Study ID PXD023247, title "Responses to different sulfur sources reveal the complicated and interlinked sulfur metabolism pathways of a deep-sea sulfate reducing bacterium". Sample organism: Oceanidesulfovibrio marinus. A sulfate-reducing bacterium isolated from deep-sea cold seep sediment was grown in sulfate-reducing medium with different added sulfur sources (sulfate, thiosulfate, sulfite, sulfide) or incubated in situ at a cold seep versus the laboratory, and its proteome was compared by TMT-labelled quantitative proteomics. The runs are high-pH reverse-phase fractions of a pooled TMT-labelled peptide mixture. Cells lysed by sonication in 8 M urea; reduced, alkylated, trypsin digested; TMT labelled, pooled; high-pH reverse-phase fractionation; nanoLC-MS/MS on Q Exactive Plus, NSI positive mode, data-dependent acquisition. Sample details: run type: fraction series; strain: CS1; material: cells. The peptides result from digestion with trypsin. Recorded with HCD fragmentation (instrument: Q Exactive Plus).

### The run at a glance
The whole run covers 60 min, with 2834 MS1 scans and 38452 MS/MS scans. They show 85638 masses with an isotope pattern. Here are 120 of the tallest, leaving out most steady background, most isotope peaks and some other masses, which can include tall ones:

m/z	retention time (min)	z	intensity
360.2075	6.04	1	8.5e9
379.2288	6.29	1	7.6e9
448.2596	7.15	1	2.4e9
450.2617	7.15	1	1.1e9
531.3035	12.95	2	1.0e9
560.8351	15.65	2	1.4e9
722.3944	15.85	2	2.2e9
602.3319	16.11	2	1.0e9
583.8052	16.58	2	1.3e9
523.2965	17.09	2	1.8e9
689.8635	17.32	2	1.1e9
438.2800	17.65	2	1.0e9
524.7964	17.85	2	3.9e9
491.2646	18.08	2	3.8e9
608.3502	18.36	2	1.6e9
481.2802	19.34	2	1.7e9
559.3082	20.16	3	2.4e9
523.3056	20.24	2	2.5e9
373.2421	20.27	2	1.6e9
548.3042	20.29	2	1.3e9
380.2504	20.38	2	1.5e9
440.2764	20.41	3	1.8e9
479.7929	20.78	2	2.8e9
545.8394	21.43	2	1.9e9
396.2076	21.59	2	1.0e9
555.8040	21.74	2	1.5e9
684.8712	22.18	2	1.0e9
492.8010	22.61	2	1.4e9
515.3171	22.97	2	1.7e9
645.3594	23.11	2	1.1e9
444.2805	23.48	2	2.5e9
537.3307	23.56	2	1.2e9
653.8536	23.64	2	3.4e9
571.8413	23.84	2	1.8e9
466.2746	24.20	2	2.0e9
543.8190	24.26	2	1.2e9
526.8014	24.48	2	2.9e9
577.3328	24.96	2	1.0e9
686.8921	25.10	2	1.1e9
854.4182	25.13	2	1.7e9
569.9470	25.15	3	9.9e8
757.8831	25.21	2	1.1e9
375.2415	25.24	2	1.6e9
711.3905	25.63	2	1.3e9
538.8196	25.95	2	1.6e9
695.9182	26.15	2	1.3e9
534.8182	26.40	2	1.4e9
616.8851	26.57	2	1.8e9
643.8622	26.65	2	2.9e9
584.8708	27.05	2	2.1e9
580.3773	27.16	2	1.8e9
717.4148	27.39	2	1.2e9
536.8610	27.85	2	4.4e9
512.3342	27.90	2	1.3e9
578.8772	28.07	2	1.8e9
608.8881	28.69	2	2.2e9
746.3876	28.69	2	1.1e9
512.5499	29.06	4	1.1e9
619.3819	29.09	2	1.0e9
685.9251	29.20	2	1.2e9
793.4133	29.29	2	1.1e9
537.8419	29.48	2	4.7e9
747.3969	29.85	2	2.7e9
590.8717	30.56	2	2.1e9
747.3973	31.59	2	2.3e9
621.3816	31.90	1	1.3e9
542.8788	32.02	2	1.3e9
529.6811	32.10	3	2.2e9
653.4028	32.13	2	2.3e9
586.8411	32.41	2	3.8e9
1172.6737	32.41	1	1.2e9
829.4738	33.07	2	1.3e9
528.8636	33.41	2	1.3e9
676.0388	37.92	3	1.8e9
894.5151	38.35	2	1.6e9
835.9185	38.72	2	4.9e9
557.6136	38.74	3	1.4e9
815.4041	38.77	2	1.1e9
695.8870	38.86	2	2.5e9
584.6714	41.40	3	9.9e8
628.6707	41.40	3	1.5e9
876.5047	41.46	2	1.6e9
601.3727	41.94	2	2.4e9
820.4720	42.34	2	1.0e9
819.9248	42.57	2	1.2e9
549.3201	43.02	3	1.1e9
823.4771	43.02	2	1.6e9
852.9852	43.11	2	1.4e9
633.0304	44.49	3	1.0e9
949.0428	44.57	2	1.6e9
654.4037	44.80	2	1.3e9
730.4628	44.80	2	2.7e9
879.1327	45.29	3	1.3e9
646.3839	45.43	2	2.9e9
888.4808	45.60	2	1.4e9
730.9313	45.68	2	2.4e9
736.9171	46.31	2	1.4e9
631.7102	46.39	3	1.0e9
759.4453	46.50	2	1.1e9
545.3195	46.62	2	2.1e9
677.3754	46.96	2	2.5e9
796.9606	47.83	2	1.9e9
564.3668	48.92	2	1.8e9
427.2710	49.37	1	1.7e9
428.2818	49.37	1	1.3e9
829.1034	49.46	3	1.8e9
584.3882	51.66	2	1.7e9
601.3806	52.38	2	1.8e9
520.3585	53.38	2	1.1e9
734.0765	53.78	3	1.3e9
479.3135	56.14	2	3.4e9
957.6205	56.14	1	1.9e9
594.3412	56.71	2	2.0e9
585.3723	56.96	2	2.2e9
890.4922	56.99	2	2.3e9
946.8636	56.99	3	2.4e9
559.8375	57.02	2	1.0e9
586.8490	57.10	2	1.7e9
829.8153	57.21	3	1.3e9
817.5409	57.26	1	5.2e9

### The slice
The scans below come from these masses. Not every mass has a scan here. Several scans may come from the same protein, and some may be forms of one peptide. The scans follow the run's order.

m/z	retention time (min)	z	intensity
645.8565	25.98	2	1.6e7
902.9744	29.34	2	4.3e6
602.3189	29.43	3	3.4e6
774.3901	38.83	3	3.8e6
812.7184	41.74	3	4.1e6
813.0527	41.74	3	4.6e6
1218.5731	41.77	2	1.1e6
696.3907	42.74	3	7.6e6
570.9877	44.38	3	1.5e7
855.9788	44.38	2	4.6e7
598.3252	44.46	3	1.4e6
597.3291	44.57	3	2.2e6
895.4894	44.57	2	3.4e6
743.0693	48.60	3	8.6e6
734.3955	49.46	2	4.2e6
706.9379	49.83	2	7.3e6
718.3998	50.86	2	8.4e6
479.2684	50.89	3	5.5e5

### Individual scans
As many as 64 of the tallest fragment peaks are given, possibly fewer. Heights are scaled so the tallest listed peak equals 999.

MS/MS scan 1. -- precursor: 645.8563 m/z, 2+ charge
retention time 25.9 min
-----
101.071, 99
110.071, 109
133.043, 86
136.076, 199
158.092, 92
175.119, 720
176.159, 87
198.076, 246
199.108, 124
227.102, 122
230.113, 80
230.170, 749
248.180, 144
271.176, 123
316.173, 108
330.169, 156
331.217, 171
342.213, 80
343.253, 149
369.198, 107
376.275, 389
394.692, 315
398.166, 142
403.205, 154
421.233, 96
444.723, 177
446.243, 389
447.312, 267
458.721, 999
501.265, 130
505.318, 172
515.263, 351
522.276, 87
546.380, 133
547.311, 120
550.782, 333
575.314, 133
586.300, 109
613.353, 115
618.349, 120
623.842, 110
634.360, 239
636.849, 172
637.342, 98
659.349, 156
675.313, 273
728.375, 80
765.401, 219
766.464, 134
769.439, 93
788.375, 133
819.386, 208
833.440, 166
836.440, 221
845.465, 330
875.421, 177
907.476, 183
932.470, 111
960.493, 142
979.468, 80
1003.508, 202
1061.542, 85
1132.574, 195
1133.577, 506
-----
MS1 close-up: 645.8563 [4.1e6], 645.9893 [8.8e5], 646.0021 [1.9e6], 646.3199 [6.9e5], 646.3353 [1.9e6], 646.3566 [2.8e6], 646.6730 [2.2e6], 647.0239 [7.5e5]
Possible peptides:
* [TMT6plex]-TDAAAC[Carbamidomethyl]IAIR (99%)
What each peak is:
y1 +R	175.12
y8	845.47
y9 +D	960.49
b1 +[TMT6plex]-T	331.22
b2 +D	446.24
b6	819.39
b7 +I	932.47
b8 +A	1003.51
y1-NH3	158.09
y2-NH3	271.18
y3-NH3	342.21
precursor-H2O^2	636.85
precursor-NH3^2	637.34
immonium C(cam)	133.04
intact tag	230.17
Probably co-isolated: [TMT6plex]-EYHEQLAAMEEK[TMT6plex] (3+, m/z 646.00): y1 376.28, y2 505.32, b2 522.28, y3 634.36, y4 765.40, b4 788.38, y5 836.44, y6 907.48

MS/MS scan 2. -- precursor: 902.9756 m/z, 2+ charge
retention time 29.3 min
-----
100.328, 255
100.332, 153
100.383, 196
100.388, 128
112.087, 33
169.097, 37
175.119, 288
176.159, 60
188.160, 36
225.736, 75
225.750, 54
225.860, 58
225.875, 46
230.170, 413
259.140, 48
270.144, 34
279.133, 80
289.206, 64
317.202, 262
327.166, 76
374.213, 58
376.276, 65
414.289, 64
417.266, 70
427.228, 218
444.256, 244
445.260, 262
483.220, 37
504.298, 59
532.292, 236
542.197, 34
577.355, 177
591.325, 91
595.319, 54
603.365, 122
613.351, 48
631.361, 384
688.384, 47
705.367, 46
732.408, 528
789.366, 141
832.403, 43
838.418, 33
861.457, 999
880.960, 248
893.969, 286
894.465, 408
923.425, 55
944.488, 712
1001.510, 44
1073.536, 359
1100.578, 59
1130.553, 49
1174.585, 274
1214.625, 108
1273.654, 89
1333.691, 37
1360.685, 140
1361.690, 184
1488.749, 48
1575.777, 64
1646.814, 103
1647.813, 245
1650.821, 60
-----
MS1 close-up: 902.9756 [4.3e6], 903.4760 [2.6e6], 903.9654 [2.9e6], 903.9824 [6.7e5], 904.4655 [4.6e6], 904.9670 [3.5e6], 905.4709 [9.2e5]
Possible peptides:
* [TMT6plex]-SQSVTPDGVNFPATR (99%)
What each peak is:
y1 +R	175.12
y4 +PAT	444.26
y5 +F	591.33
y6 +N	705.37
y8 +GV	861.46
y10 +PD	1073.54
y11 +T	1174.59
y12 +V	1273.65
y13 +S	1360.69
y14 +Q	1488.75
b1 +[TMT6plex]-S	317.20
b2 +Q	445.26
b3 +S	532.29
b4 +V	631.36
b5 +T	732.41
b7 +PD	944.49
b8 +G	1001.51
b9 +V	1100.58
b10 +N	1214.63
b11 +F	1361.69
y2-NH3	259.14
y4-NH3	427.23
b4-H2O	613.35
a1	289.21
a2	417.27
a3	504.30
a4	603.37
a11	1333.69
precursor-H2O^2	893.97
precursor-NH3^2	894.47
PA internal	169.10
PAT internal	270.14
PDGVN internal	483.22
immonium R-NH3	112.09
intact tag	230.17

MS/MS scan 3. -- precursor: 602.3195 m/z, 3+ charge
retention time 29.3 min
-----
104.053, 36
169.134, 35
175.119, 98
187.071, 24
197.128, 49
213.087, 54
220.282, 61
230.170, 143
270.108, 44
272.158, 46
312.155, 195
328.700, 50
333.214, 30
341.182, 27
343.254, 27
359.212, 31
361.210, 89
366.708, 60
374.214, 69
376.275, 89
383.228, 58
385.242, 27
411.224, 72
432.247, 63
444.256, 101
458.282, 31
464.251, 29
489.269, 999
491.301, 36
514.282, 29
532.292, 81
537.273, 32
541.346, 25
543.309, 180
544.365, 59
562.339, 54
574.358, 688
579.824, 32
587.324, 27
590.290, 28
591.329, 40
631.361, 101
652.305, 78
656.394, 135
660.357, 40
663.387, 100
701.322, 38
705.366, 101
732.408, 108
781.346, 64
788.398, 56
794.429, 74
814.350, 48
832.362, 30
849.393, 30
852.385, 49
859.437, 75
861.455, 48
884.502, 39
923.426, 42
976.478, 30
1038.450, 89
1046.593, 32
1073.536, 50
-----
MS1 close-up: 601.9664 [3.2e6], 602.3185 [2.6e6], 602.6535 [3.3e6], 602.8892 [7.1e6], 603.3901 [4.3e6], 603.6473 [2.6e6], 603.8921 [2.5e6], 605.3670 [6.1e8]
The same neutral mass as scan 2, in a different charge state and at about the same time. Shared peaks include scan 2's b4, b5, y1, y4, y5, y6, y8 and y10.
Possible peptides:
* [TMT6plex]-SQSVTPDGVNFPATR (99%)
What each peak is:
y1 +R	175.12
y4 +PAT	444.26
y5 +F	591.33
y6 +N	705.37
y8 +GV	861.46
y9 +D	976.48
y10 +P	1073.54
y10^2	537.27
b3 +[TMT6plex]-SQS	532.29
b4 +V	631.36
b5 +T	732.41
b3-H2O	514.28
intact tag	230.17

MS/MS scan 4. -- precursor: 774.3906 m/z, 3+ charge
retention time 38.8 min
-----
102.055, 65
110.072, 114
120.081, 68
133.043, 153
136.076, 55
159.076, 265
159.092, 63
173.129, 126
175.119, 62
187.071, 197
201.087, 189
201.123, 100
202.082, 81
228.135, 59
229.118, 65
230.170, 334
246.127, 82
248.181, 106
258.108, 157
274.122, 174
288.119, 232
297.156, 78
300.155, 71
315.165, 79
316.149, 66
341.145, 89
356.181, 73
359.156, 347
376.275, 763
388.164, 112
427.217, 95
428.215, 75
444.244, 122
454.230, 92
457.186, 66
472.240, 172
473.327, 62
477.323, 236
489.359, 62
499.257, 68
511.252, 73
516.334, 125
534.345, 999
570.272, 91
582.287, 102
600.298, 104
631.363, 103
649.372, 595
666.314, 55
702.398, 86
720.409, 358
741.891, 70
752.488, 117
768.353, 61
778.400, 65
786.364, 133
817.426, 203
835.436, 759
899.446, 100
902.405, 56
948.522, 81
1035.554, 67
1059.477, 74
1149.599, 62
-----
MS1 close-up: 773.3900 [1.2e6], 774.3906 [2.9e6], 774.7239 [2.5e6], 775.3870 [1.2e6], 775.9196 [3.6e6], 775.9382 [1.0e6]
Possible peptides:
* TGEALGAGEIC[Carbamidomethyl]LNSIDADGTK[TMT6plex] (99%)
What each peak is:
y1 +K[TMT6plex]	376.28
y2 +T	477.32
y3 +G	534.35
y4 +D	649.37
y5 +A	720.41
y6 +D	835.44
y7 +I	948.52
y8 +S	1035.55
y9 +N	1149.60
b2 +TG	159.08
b3 +E	288.12
b4 +A	359.16
b5 +L	472.24
b7 +GA	600.30
b9 +GE	786.36
b10 +I	899.45
b11 +C[Carbamidomethyl]	1059.48
y3-H2O	516.33
y4-H2O	631.36
y5-H2O	702.40
y6-H2O	817.43
b4-H2O	341.15
b5-H2O	454.23
b6-H2O	511.25
b7-H2O	582.29
b9-H2O	768.35
a5	444.24
SI-CO internal	173.13
GE internal	187.07
EA internal	201.09
SI internal	201.12
NS internal	202.08
LN internal	228.14
ID internal	229.12
IC[Carbamidomethyl]-CO internal	246.13
GEA internal	258.11
IC[Carbamidomethyl] internal	274.12
LNS-H2O internal	297.16
GEI internal	300.16
LNS internal	315.17
SID internal	316.15
C[Carbamidomethyl]LN internal	388.16
immonium E	102.06
immonium C(cam)	133.04
intact tag	230.17

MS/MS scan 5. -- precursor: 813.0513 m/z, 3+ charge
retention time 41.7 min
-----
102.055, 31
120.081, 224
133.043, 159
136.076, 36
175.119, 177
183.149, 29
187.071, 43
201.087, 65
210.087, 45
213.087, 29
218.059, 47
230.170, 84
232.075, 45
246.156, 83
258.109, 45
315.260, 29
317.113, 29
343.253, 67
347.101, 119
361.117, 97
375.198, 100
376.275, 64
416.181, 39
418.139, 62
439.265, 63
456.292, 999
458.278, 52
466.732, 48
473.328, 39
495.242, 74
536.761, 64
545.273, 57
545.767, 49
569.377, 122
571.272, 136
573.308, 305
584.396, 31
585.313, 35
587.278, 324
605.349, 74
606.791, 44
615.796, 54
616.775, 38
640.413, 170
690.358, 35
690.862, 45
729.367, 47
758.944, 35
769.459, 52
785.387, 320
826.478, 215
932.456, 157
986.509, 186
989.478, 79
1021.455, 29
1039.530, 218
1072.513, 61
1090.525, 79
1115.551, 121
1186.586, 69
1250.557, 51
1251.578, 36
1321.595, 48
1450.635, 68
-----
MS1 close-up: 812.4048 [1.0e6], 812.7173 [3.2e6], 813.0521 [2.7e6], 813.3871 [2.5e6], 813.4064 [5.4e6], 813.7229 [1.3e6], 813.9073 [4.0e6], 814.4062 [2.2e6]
Possible peptides:
* [TMT6plex]-IDDPDFGTC[Carbamidomethyl]AEC[Carbamidomethyl]GEAIPIAR at M+1 (99%)
What each peak is:
y1 +R	175.12
y2 +A	246.16
y4 +PI	456.29
y5 +I	569.38
y6 +A	640.41
y7 +E	769.46
y8 +G	826.48
y9 +C[Carbamidomethyl]	986.51
y10 +E	1115.55
y11 +A	1186.59
b1 +[TMT6plex]-I	343.25
b2 +D	458.28
b3 +D	573.31
b5 +PD	785.39
b6 +F	932.46
b7 +G	989.48
b8 +T	1090.53
b9 +C[Carbamidomethyl]	1250.56
b10 +A	1321.60
b11 +E	1450.64
y4-NH3	439.27
b8-H2O	1072.51
a1	315.26
GE internal	187.07
AE internal	201.09
DP internal	213.09
C[Carbamidomethyl]G internal	218.06
C[Carbamidomethyl]A internal	232.08
GEA internal	258.11
EC[Carbamidomethyl]G internal	347.10
C[Carbamidomethyl]AE internal	361.12
AEC[Carbamidomethyl]G internal	418.14
immonium E	102.06
immonium F	120.08
immonium C(cam)	133.04
intact tag	230.17

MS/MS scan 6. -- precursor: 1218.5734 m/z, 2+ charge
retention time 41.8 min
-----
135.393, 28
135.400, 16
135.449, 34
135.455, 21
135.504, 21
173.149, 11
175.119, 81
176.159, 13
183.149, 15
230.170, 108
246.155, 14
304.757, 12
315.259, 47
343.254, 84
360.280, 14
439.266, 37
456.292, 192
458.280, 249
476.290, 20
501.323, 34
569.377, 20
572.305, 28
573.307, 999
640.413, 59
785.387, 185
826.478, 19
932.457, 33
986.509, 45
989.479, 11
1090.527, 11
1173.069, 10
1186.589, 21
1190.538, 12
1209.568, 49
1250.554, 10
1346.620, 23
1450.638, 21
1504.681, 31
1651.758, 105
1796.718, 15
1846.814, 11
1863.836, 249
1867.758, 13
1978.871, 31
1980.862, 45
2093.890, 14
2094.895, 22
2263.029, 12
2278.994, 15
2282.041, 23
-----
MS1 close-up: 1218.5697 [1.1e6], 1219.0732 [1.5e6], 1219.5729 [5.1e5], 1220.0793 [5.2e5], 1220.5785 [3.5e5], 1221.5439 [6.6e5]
Possible peptides:
* [TMT6plex]-IDDPDFGTC[Carbamidomethyl]AEC[Carbamidomethyl]GEAIPIAR (99%)
What each peak is:
y1 +R	175.12
y2 +A	246.16
y4 +PI	456.29
y5 +I	569.38
y6 +A	640.41
y8 +GE	826.48
y9 +C[Carbamidomethyl]	986.51
y11 +AE	1186.59
y12 +C[Carbamidomethyl]	1346.62
y14 +GT	1504.68
y15 +F	1651.76
y17 +PD	1863.84
y18 +D	1978.87
y19 +D	2093.89
b1 +[TMT6plex]-I	343.25
b2 +D	458.28
b3 +D	573.31
b5 +PD	785.39
b6 +F	932.46
b7 +G	989.48
b8 +T	1090.53
b9 +C[Carbamidomethyl]	1250.55
b11 +AE	1450.64
b14 +C[Carbamidomethyl]GE	1796.72
b15 +A	1867.76
b16 +I	1980.86
y4-NH3	439.27
y17-NH3	1846.81
a1	315.26
precursor-H2O^2	1209.57
intact tag	230.17
y19 M+1	2094.90

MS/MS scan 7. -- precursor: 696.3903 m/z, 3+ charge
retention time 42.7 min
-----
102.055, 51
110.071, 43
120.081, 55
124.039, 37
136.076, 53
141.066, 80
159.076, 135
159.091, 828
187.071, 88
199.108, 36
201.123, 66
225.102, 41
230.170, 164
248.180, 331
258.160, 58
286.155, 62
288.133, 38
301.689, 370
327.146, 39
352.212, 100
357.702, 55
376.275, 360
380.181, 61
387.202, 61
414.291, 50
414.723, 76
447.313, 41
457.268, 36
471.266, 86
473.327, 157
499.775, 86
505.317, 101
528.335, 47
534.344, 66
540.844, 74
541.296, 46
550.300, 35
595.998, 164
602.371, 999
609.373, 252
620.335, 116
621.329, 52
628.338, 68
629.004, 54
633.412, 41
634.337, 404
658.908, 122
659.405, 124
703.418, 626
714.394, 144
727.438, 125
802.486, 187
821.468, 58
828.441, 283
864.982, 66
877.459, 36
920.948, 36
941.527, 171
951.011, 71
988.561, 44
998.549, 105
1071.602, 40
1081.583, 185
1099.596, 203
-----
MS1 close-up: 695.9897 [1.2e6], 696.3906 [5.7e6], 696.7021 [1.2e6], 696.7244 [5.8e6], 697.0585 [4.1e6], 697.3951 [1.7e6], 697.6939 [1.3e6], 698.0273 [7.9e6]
Possible peptides:
* [TMT6plex]-AINGENIGTWVTPEK[TMT6plex] (99%)
What each peak is:
y1 +K[TMT6plex]	376.28
y2 +E	505.32
y3 +P	602.37
y3^2	301.69
y4 +T	703.42
y4^2	352.21
y5 +V	802.49
y6 +W	988.56
b2 +[TMT6plex]-AI	414.29
b3 +N	528.34
b5 +GE	714.39
b6 +N	828.44
b7 +I	941.53
b8 +G	998.55
b9 +T	1099.60
y7-H2O	1071.60
b9-H2O	1081.58
GT-H2O internal	141.07
GT internal	159.08
GE internal	187.07
TP internal	199.11
VT internal	201.12
WV-CO internal	258.16
WV internal	286.16
TW internal	288.13
TWV internal	387.20
immonium E	102.06
immonium W	159.09
intact tag	230.17

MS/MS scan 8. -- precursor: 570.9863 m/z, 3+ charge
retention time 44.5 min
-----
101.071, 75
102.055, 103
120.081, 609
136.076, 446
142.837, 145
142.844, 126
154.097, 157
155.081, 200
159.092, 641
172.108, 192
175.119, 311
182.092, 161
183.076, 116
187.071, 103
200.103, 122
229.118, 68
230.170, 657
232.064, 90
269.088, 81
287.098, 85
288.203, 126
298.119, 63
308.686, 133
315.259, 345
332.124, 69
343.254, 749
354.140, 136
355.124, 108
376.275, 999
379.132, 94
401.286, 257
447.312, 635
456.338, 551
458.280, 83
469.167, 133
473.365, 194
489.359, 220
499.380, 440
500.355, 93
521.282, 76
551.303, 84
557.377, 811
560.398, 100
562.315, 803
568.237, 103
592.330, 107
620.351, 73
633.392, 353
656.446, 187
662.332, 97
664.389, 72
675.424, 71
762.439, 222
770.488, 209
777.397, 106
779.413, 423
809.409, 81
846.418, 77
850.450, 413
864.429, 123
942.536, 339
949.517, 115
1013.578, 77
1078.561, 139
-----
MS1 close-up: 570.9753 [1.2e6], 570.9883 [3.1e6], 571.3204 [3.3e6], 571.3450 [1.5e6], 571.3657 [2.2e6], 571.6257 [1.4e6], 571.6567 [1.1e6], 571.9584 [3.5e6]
Possible peptides:
* [TMT6plex]-YTGLDAVEWAK[TMT6plex] (99%)
What each peak is:
y1 +K[TMT6plex]	376.28
y2 +A	447.31
y3 +W	633.39
y4 +E	762.44
b3 +[TMT6plex]-YTG	551.30
b4 +L	664.39
b5 +D	779.41
b6 +A	850.45
b7 +V	949.52
b8 +E	1078.56
y3-NH3^2	308.69
immonium E	102.06
immonium Y	136.08
immonium W	159.09
intact tag	230.17

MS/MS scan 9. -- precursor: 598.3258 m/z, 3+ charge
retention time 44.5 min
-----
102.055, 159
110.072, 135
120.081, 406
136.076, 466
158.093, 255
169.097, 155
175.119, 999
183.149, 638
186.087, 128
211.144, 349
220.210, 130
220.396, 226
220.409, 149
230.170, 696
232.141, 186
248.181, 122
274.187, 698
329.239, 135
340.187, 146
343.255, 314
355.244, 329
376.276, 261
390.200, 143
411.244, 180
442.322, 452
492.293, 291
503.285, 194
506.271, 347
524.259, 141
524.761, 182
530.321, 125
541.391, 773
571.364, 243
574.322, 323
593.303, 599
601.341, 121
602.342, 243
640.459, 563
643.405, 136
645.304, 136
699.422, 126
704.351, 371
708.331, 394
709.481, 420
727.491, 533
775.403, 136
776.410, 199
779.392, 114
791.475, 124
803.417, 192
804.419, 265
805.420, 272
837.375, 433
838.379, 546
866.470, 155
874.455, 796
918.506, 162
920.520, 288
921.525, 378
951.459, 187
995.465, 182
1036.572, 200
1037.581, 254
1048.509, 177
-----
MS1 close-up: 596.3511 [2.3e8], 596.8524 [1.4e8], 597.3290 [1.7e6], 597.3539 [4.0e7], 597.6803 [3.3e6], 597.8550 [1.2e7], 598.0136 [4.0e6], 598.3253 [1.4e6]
Possible peptides:
* [TMT6plex]-DMDIVLVSSGAVAAGR at M+3 (55%)
What each peak is:
y1 +R	175.12
y2 +G	232.14
y7	601.34
y9 +SS	775.40
b4	704.35
b5 +V	803.42
y1-NH3	158.09
intact tag	230.17
y7 M+1	602.34
y9 M+1	776.41
b5 M+1	804.42
b5 M+2	805.42

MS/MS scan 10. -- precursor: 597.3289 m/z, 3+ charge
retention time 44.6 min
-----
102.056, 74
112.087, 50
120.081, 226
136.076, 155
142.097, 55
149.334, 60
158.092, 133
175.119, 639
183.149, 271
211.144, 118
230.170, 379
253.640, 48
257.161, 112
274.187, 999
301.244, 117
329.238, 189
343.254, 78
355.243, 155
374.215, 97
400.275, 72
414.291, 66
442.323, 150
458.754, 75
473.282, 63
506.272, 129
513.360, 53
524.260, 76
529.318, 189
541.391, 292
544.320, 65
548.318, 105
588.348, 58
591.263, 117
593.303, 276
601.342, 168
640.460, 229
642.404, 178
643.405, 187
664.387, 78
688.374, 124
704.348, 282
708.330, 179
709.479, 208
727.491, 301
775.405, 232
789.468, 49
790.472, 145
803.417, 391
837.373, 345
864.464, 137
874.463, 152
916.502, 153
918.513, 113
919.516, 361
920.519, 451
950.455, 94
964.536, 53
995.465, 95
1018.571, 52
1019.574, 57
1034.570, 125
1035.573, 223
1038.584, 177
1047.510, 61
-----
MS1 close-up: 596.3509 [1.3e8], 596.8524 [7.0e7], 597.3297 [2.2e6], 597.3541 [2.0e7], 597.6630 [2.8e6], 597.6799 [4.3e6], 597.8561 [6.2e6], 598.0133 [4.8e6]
Possible peptides:
* [TMT6plex]-DMDIVLVSSGAVAAGR (99%)
What each peak is:
y1 +R	175.12
y4 +AAG	374.22
y5 +V	473.28
y6 +A	544.32
y7 +G	601.34
y8 +S	688.37
y9 +S	775.41
b3 +[TMT6plex]-DMD	591.26
b4 +I	704.35
b5 +V	803.42
b6 +L	916.50
y1-NH3	158.09
immonium R-NH3	112.09
intact tag	230.17
Probably co-isolated: [TMT6plex]-VAELFEVR (2+, m/z 596.35): y2 274.19, b2 400.28, b3 529.32, b4 642.40, b5 789.47, b6 918.51

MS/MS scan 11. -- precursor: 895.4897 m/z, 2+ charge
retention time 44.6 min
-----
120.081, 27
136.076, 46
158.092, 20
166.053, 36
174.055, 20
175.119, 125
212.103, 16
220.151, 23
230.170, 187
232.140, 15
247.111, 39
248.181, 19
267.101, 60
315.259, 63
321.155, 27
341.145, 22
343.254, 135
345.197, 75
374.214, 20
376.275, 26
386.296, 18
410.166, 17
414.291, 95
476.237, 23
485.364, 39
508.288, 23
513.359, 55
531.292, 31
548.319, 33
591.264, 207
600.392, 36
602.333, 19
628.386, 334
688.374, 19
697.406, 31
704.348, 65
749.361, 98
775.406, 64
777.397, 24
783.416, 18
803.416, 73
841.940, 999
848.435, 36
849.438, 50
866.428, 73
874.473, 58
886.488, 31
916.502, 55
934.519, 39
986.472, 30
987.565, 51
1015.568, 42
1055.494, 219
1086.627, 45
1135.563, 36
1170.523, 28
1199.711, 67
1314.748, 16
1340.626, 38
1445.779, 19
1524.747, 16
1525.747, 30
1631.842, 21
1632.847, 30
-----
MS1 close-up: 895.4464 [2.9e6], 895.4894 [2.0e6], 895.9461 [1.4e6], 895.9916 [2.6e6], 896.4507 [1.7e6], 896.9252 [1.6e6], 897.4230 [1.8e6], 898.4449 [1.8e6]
The same neutral mass as scan 10, at another charge and at about the same time. The peaks in common include that scan's b3, b4, b5, b6, y1, y4, y8 and y9.
Possible peptides:
* [TMT6plex]-DMDIVLVSSGAVAAGR (99%)
What each peak is:
y1 +R	175.12
y2 +G	232.14
y4 +AA	374.21
y8	688.37
y9 +S	775.41
y10 +V	874.47
y11 +L	987.57
y12 +V	1086.63
y13 +I	1199.71
y14 +D	1314.75
y15 +M	1445.78
b1 +[TMT6plex]-D	345.20
b2 +M	476.24
b3 +D	591.26
b4 +I	704.35
b5 +V	803.42
b6 +L	916.50
b7 +V	1015.57
y1-NH3	158.09
precursor-H2O^2	886.49
intact tag	230.17

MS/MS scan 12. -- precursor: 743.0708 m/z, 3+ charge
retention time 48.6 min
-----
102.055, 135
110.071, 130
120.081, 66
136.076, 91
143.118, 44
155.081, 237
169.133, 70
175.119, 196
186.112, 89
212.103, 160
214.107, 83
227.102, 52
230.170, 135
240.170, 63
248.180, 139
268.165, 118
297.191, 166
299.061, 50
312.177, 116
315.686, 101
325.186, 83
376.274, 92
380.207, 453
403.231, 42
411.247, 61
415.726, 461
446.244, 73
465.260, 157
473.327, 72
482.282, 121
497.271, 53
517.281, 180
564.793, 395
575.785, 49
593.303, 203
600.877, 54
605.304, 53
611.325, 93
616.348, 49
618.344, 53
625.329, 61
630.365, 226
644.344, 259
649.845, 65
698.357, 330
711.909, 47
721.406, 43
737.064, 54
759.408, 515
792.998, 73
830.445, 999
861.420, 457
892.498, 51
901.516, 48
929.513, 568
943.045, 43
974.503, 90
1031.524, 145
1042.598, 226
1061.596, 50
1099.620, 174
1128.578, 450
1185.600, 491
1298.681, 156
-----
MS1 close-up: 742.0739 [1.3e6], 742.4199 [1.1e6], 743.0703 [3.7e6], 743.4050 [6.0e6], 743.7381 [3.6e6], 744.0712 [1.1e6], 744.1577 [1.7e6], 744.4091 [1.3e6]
Possible peptides:
* [TMT6plex]-TDAIEAVLGPGLYSEAVHR (99%)
What each peak is:
y1 +R	175.12
y2 +H	312.18
y3 +V	411.25
y4 +A	482.28
y5 +E	611.33
y6 +S	698.36
y7 +Y	861.42
y8 +L	974.50
y9 +G	1031.52
y10 +P	1128.58
y10^2	564.79
y11 +G	1185.60
y11^2	593.30
y12 +L	1298.68
y12^2	649.85
b2 +[TMT6plex]-TD	446.24
b3 +A	517.28
b4 +I	630.37
b5 +E	759.41
b6 +A	830.45
b7 +V	929.51
b8 +L	1042.60
b9 +G	1099.62
y4-NH3	465.26
a7	901.52
precursor-H2O^3	737.06
GP internal	155.08
GPG internal	212.10
LGP internal	268.17
LGPG internal	325.19
immonium E	102.06
immonium H	110.07
immonium Y	136.08
intact tag	230.17

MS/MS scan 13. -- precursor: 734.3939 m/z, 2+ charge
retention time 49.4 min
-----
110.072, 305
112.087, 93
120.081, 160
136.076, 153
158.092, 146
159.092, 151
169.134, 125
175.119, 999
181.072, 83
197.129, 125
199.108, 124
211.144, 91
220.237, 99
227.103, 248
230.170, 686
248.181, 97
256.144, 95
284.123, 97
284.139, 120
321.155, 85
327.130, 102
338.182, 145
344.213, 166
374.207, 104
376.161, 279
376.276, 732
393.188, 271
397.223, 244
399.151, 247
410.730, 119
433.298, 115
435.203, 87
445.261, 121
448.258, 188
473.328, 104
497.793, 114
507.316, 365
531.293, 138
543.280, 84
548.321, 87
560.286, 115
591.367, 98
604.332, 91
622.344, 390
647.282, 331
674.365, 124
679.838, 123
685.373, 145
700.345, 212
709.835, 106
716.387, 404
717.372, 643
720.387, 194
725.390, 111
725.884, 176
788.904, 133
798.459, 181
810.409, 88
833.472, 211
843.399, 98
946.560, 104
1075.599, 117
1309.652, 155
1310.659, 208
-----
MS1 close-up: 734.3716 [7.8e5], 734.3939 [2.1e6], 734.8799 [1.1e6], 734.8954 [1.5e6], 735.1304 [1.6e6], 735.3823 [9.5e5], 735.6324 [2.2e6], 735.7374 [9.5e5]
Possible peptides:
* [TMT6plex]-NTFGALLEW[Dioxidation]R (90%)
What each peak is:
y1 +R	175.12
y2 +W[Dioxidation]	393.19
b1 +[TMT6plex]-N	344.21
b2 +T	445.26
b5 +FGA	720.39
b6 +L	833.47
b7 +L	946.56
b8 +E	1075.60
y1-NH3	158.09
y2-NH3	376.16
precursor-H2O^2	725.39
precursor-NH3^2	725.88
immonium R-NH3	112.09
immonium F	120.08
immonium W	159.09
intact tag	230.17

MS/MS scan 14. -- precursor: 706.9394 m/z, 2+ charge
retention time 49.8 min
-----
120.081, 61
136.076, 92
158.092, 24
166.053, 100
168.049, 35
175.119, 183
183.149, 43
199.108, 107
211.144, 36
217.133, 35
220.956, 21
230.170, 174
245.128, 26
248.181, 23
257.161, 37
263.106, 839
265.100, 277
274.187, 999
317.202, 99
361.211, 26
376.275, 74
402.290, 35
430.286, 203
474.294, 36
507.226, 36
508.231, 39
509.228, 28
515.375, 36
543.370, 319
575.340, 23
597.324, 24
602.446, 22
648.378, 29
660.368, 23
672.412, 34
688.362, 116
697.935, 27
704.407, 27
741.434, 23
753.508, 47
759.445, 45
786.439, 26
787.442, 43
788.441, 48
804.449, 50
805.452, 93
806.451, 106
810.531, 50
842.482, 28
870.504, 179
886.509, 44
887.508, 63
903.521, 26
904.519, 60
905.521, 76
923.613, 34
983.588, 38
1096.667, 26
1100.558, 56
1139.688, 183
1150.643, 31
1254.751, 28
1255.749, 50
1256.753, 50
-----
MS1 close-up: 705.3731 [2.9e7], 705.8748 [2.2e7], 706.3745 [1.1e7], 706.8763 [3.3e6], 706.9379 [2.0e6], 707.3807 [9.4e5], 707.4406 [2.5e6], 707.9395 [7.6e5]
Possible peptides:
* [TMT6plex]-SLLPIGITDVR (99%)
What each peak is:
y1 +R	175.12
y2 +V	274.19
y6	660.37
y8 +PI	870.50
y9 +L	983.59
y10 +L	1096.67
b1 +[TMT6plex]-S	317.20
b2 +L	430.29
b3 +L	543.37
b5 +PI	753.51
b6 +G	810.53
b7 +I	923.61
b9 +TD	1139.69
y1-NH3	158.09
y2-NH3	257.16
a2	402.29
a3	515.38
precursor-H2O^2	697.94
LP-CO internal	183.15
LP internal	211.14
PIGITD internal	597.32
intact tag	230.17

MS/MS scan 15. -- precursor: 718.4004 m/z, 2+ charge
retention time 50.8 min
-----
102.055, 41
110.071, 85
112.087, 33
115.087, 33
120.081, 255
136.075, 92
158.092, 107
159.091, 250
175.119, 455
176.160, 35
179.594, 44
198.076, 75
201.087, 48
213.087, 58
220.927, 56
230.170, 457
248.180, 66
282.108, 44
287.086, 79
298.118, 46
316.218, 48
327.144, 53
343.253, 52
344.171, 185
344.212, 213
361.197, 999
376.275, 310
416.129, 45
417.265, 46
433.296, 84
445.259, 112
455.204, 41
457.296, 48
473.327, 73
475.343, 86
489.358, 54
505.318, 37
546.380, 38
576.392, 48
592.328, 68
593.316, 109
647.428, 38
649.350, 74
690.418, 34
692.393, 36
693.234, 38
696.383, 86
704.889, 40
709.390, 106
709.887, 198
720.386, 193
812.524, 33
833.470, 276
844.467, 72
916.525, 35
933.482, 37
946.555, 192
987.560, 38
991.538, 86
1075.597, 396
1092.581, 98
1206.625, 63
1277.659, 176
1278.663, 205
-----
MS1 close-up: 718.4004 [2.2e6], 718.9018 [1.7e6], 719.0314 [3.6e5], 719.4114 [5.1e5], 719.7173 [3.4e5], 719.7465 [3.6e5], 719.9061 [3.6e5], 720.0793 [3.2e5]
Compared with scan 13, the neutral mass is about 31.99 Da lighter. The peaks in common include scan 13's b1, b2, b5, b6, b7, b8 and y1. Shifted by that mass: scan 13's y2 to 361.20.
Possible peptides:
* [TMT6plex]-NTFGALLEWR (99%)
What each peak is:
y1 +R	175.12
y2 +W	361.20
y7	844.47
y8 +F	991.54
y9 +T	1092.58
b1 +[TMT6plex]-N	344.21
b2 +T	445.26
b3 +F	592.33
b4 +G	649.35
b5 +A	720.39
b6 +L	833.47
b7 +L	946.56
b8 +E	1075.60
y1-NH3	158.09
y2-NH3	344.17
a1	316.22
a2	417.27
a5	692.39
precursor-H2O^2	709.39
precursor-NH3^2	709.89
immonium E	102.06
immonium R-NH3	112.09
immonium F	120.08
immonium W	159.09
intact tag	230.17

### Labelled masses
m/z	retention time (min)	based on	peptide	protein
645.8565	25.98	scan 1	[TMT6plex]-TDAAAC[Carbamidomethyl]IAIR	TolC family protein (A0A6P1ZGU8)
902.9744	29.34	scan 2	[TMT6plex]-SQSVTPDGVNFPATR	TolC family protein (A0A6P1ZGU8)
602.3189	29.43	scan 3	[TMT6plex]-SQSVTPDGVNFPATR	TolC family protein (A0A6P1ZGU8)
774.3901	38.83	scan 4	TGEALGAGEIC[Carbamidomethyl]LNSIDADGTK[TMT6plex]	hisF
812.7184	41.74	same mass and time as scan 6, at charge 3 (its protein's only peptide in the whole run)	[TMT6plex]-IDDPDFGTC[Carbamidomethyl]AEC[Carbamidomethyl]GEAIPIAR	TraR/DksA family transcriptional regulator (A0A6P1ZF72) (rests on one peptide)
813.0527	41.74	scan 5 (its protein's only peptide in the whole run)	[TMT6plex]-IDDPDFGTC[Carbamidomethyl]AEC[Carbamidomethyl]GEAIPIAR at M+1	TraR/DksA family transcriptional regulator (A0A6P1ZF72) (rests on one peptide)
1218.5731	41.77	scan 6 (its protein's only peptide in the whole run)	[TMT6plex]-IDDPDFGTC[Carbamidomethyl]AEC[Carbamidomethyl]GEAIPIAR	TraR/DksA family transcriptional regulator (A0A6P1ZF72) (rests on one peptide)
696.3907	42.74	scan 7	[TMT6plex]-AINGENIGTWVTPEK[TMT6plex]	proB
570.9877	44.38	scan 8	[TMT6plex]-YTGLDAVEWAK[TMT6plex]	hisF
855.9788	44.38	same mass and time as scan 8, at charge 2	[TMT6plex]-YTGLDAVEWAK[TMT6plex]	hisF
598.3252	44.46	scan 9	[TMT6plex]-DMDIVLVSSGAVAAGR at M+3 (uncertain)	proB, if the peptide is right
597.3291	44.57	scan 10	[TMT6plex]-DMDIVLVSSGAVAAGR	proB
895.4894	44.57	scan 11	[TMT6plex]-DMDIVLVSSGAVAAGR	proB
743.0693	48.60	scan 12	[TMT6plex]-TDAIEAVLGPGLYSEAVHR	proB
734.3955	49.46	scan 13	[TMT6plex]-NTFGALLEW[Dioxidation]R	proB
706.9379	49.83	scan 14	[TMT6plex]-SLLPIGITDVR	proB
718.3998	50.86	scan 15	[TMT6plex]-NTFGALLEWR	proB
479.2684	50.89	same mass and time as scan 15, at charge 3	[TMT6plex]-NTFGALLEWR	proB

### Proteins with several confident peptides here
- Scans 1, 2 and 3: 2 peptides of TolC family protein (DQK91_16945, A0A6P1ZGU8). These scans cover residues 157-166 and 427-441 of its 617 residues.
- Scans 4 and 8: 2 peptides of Imidazole glycerol phosphate synthase subunit HisF (hisF, A0ABX6NIH8). These scans cover residues 154-185 of its 259 residues.
- Scans 7, 10, 11, 12, 13, 14 and 15: 5 peptides of Glutamate 5-kinase (proB, A0A6P1ZGX7). These scans cover residues 54-69, 134-143, 260-274, 310-320 and 359-377 of its 395 residues. Scan 9 may belong here too.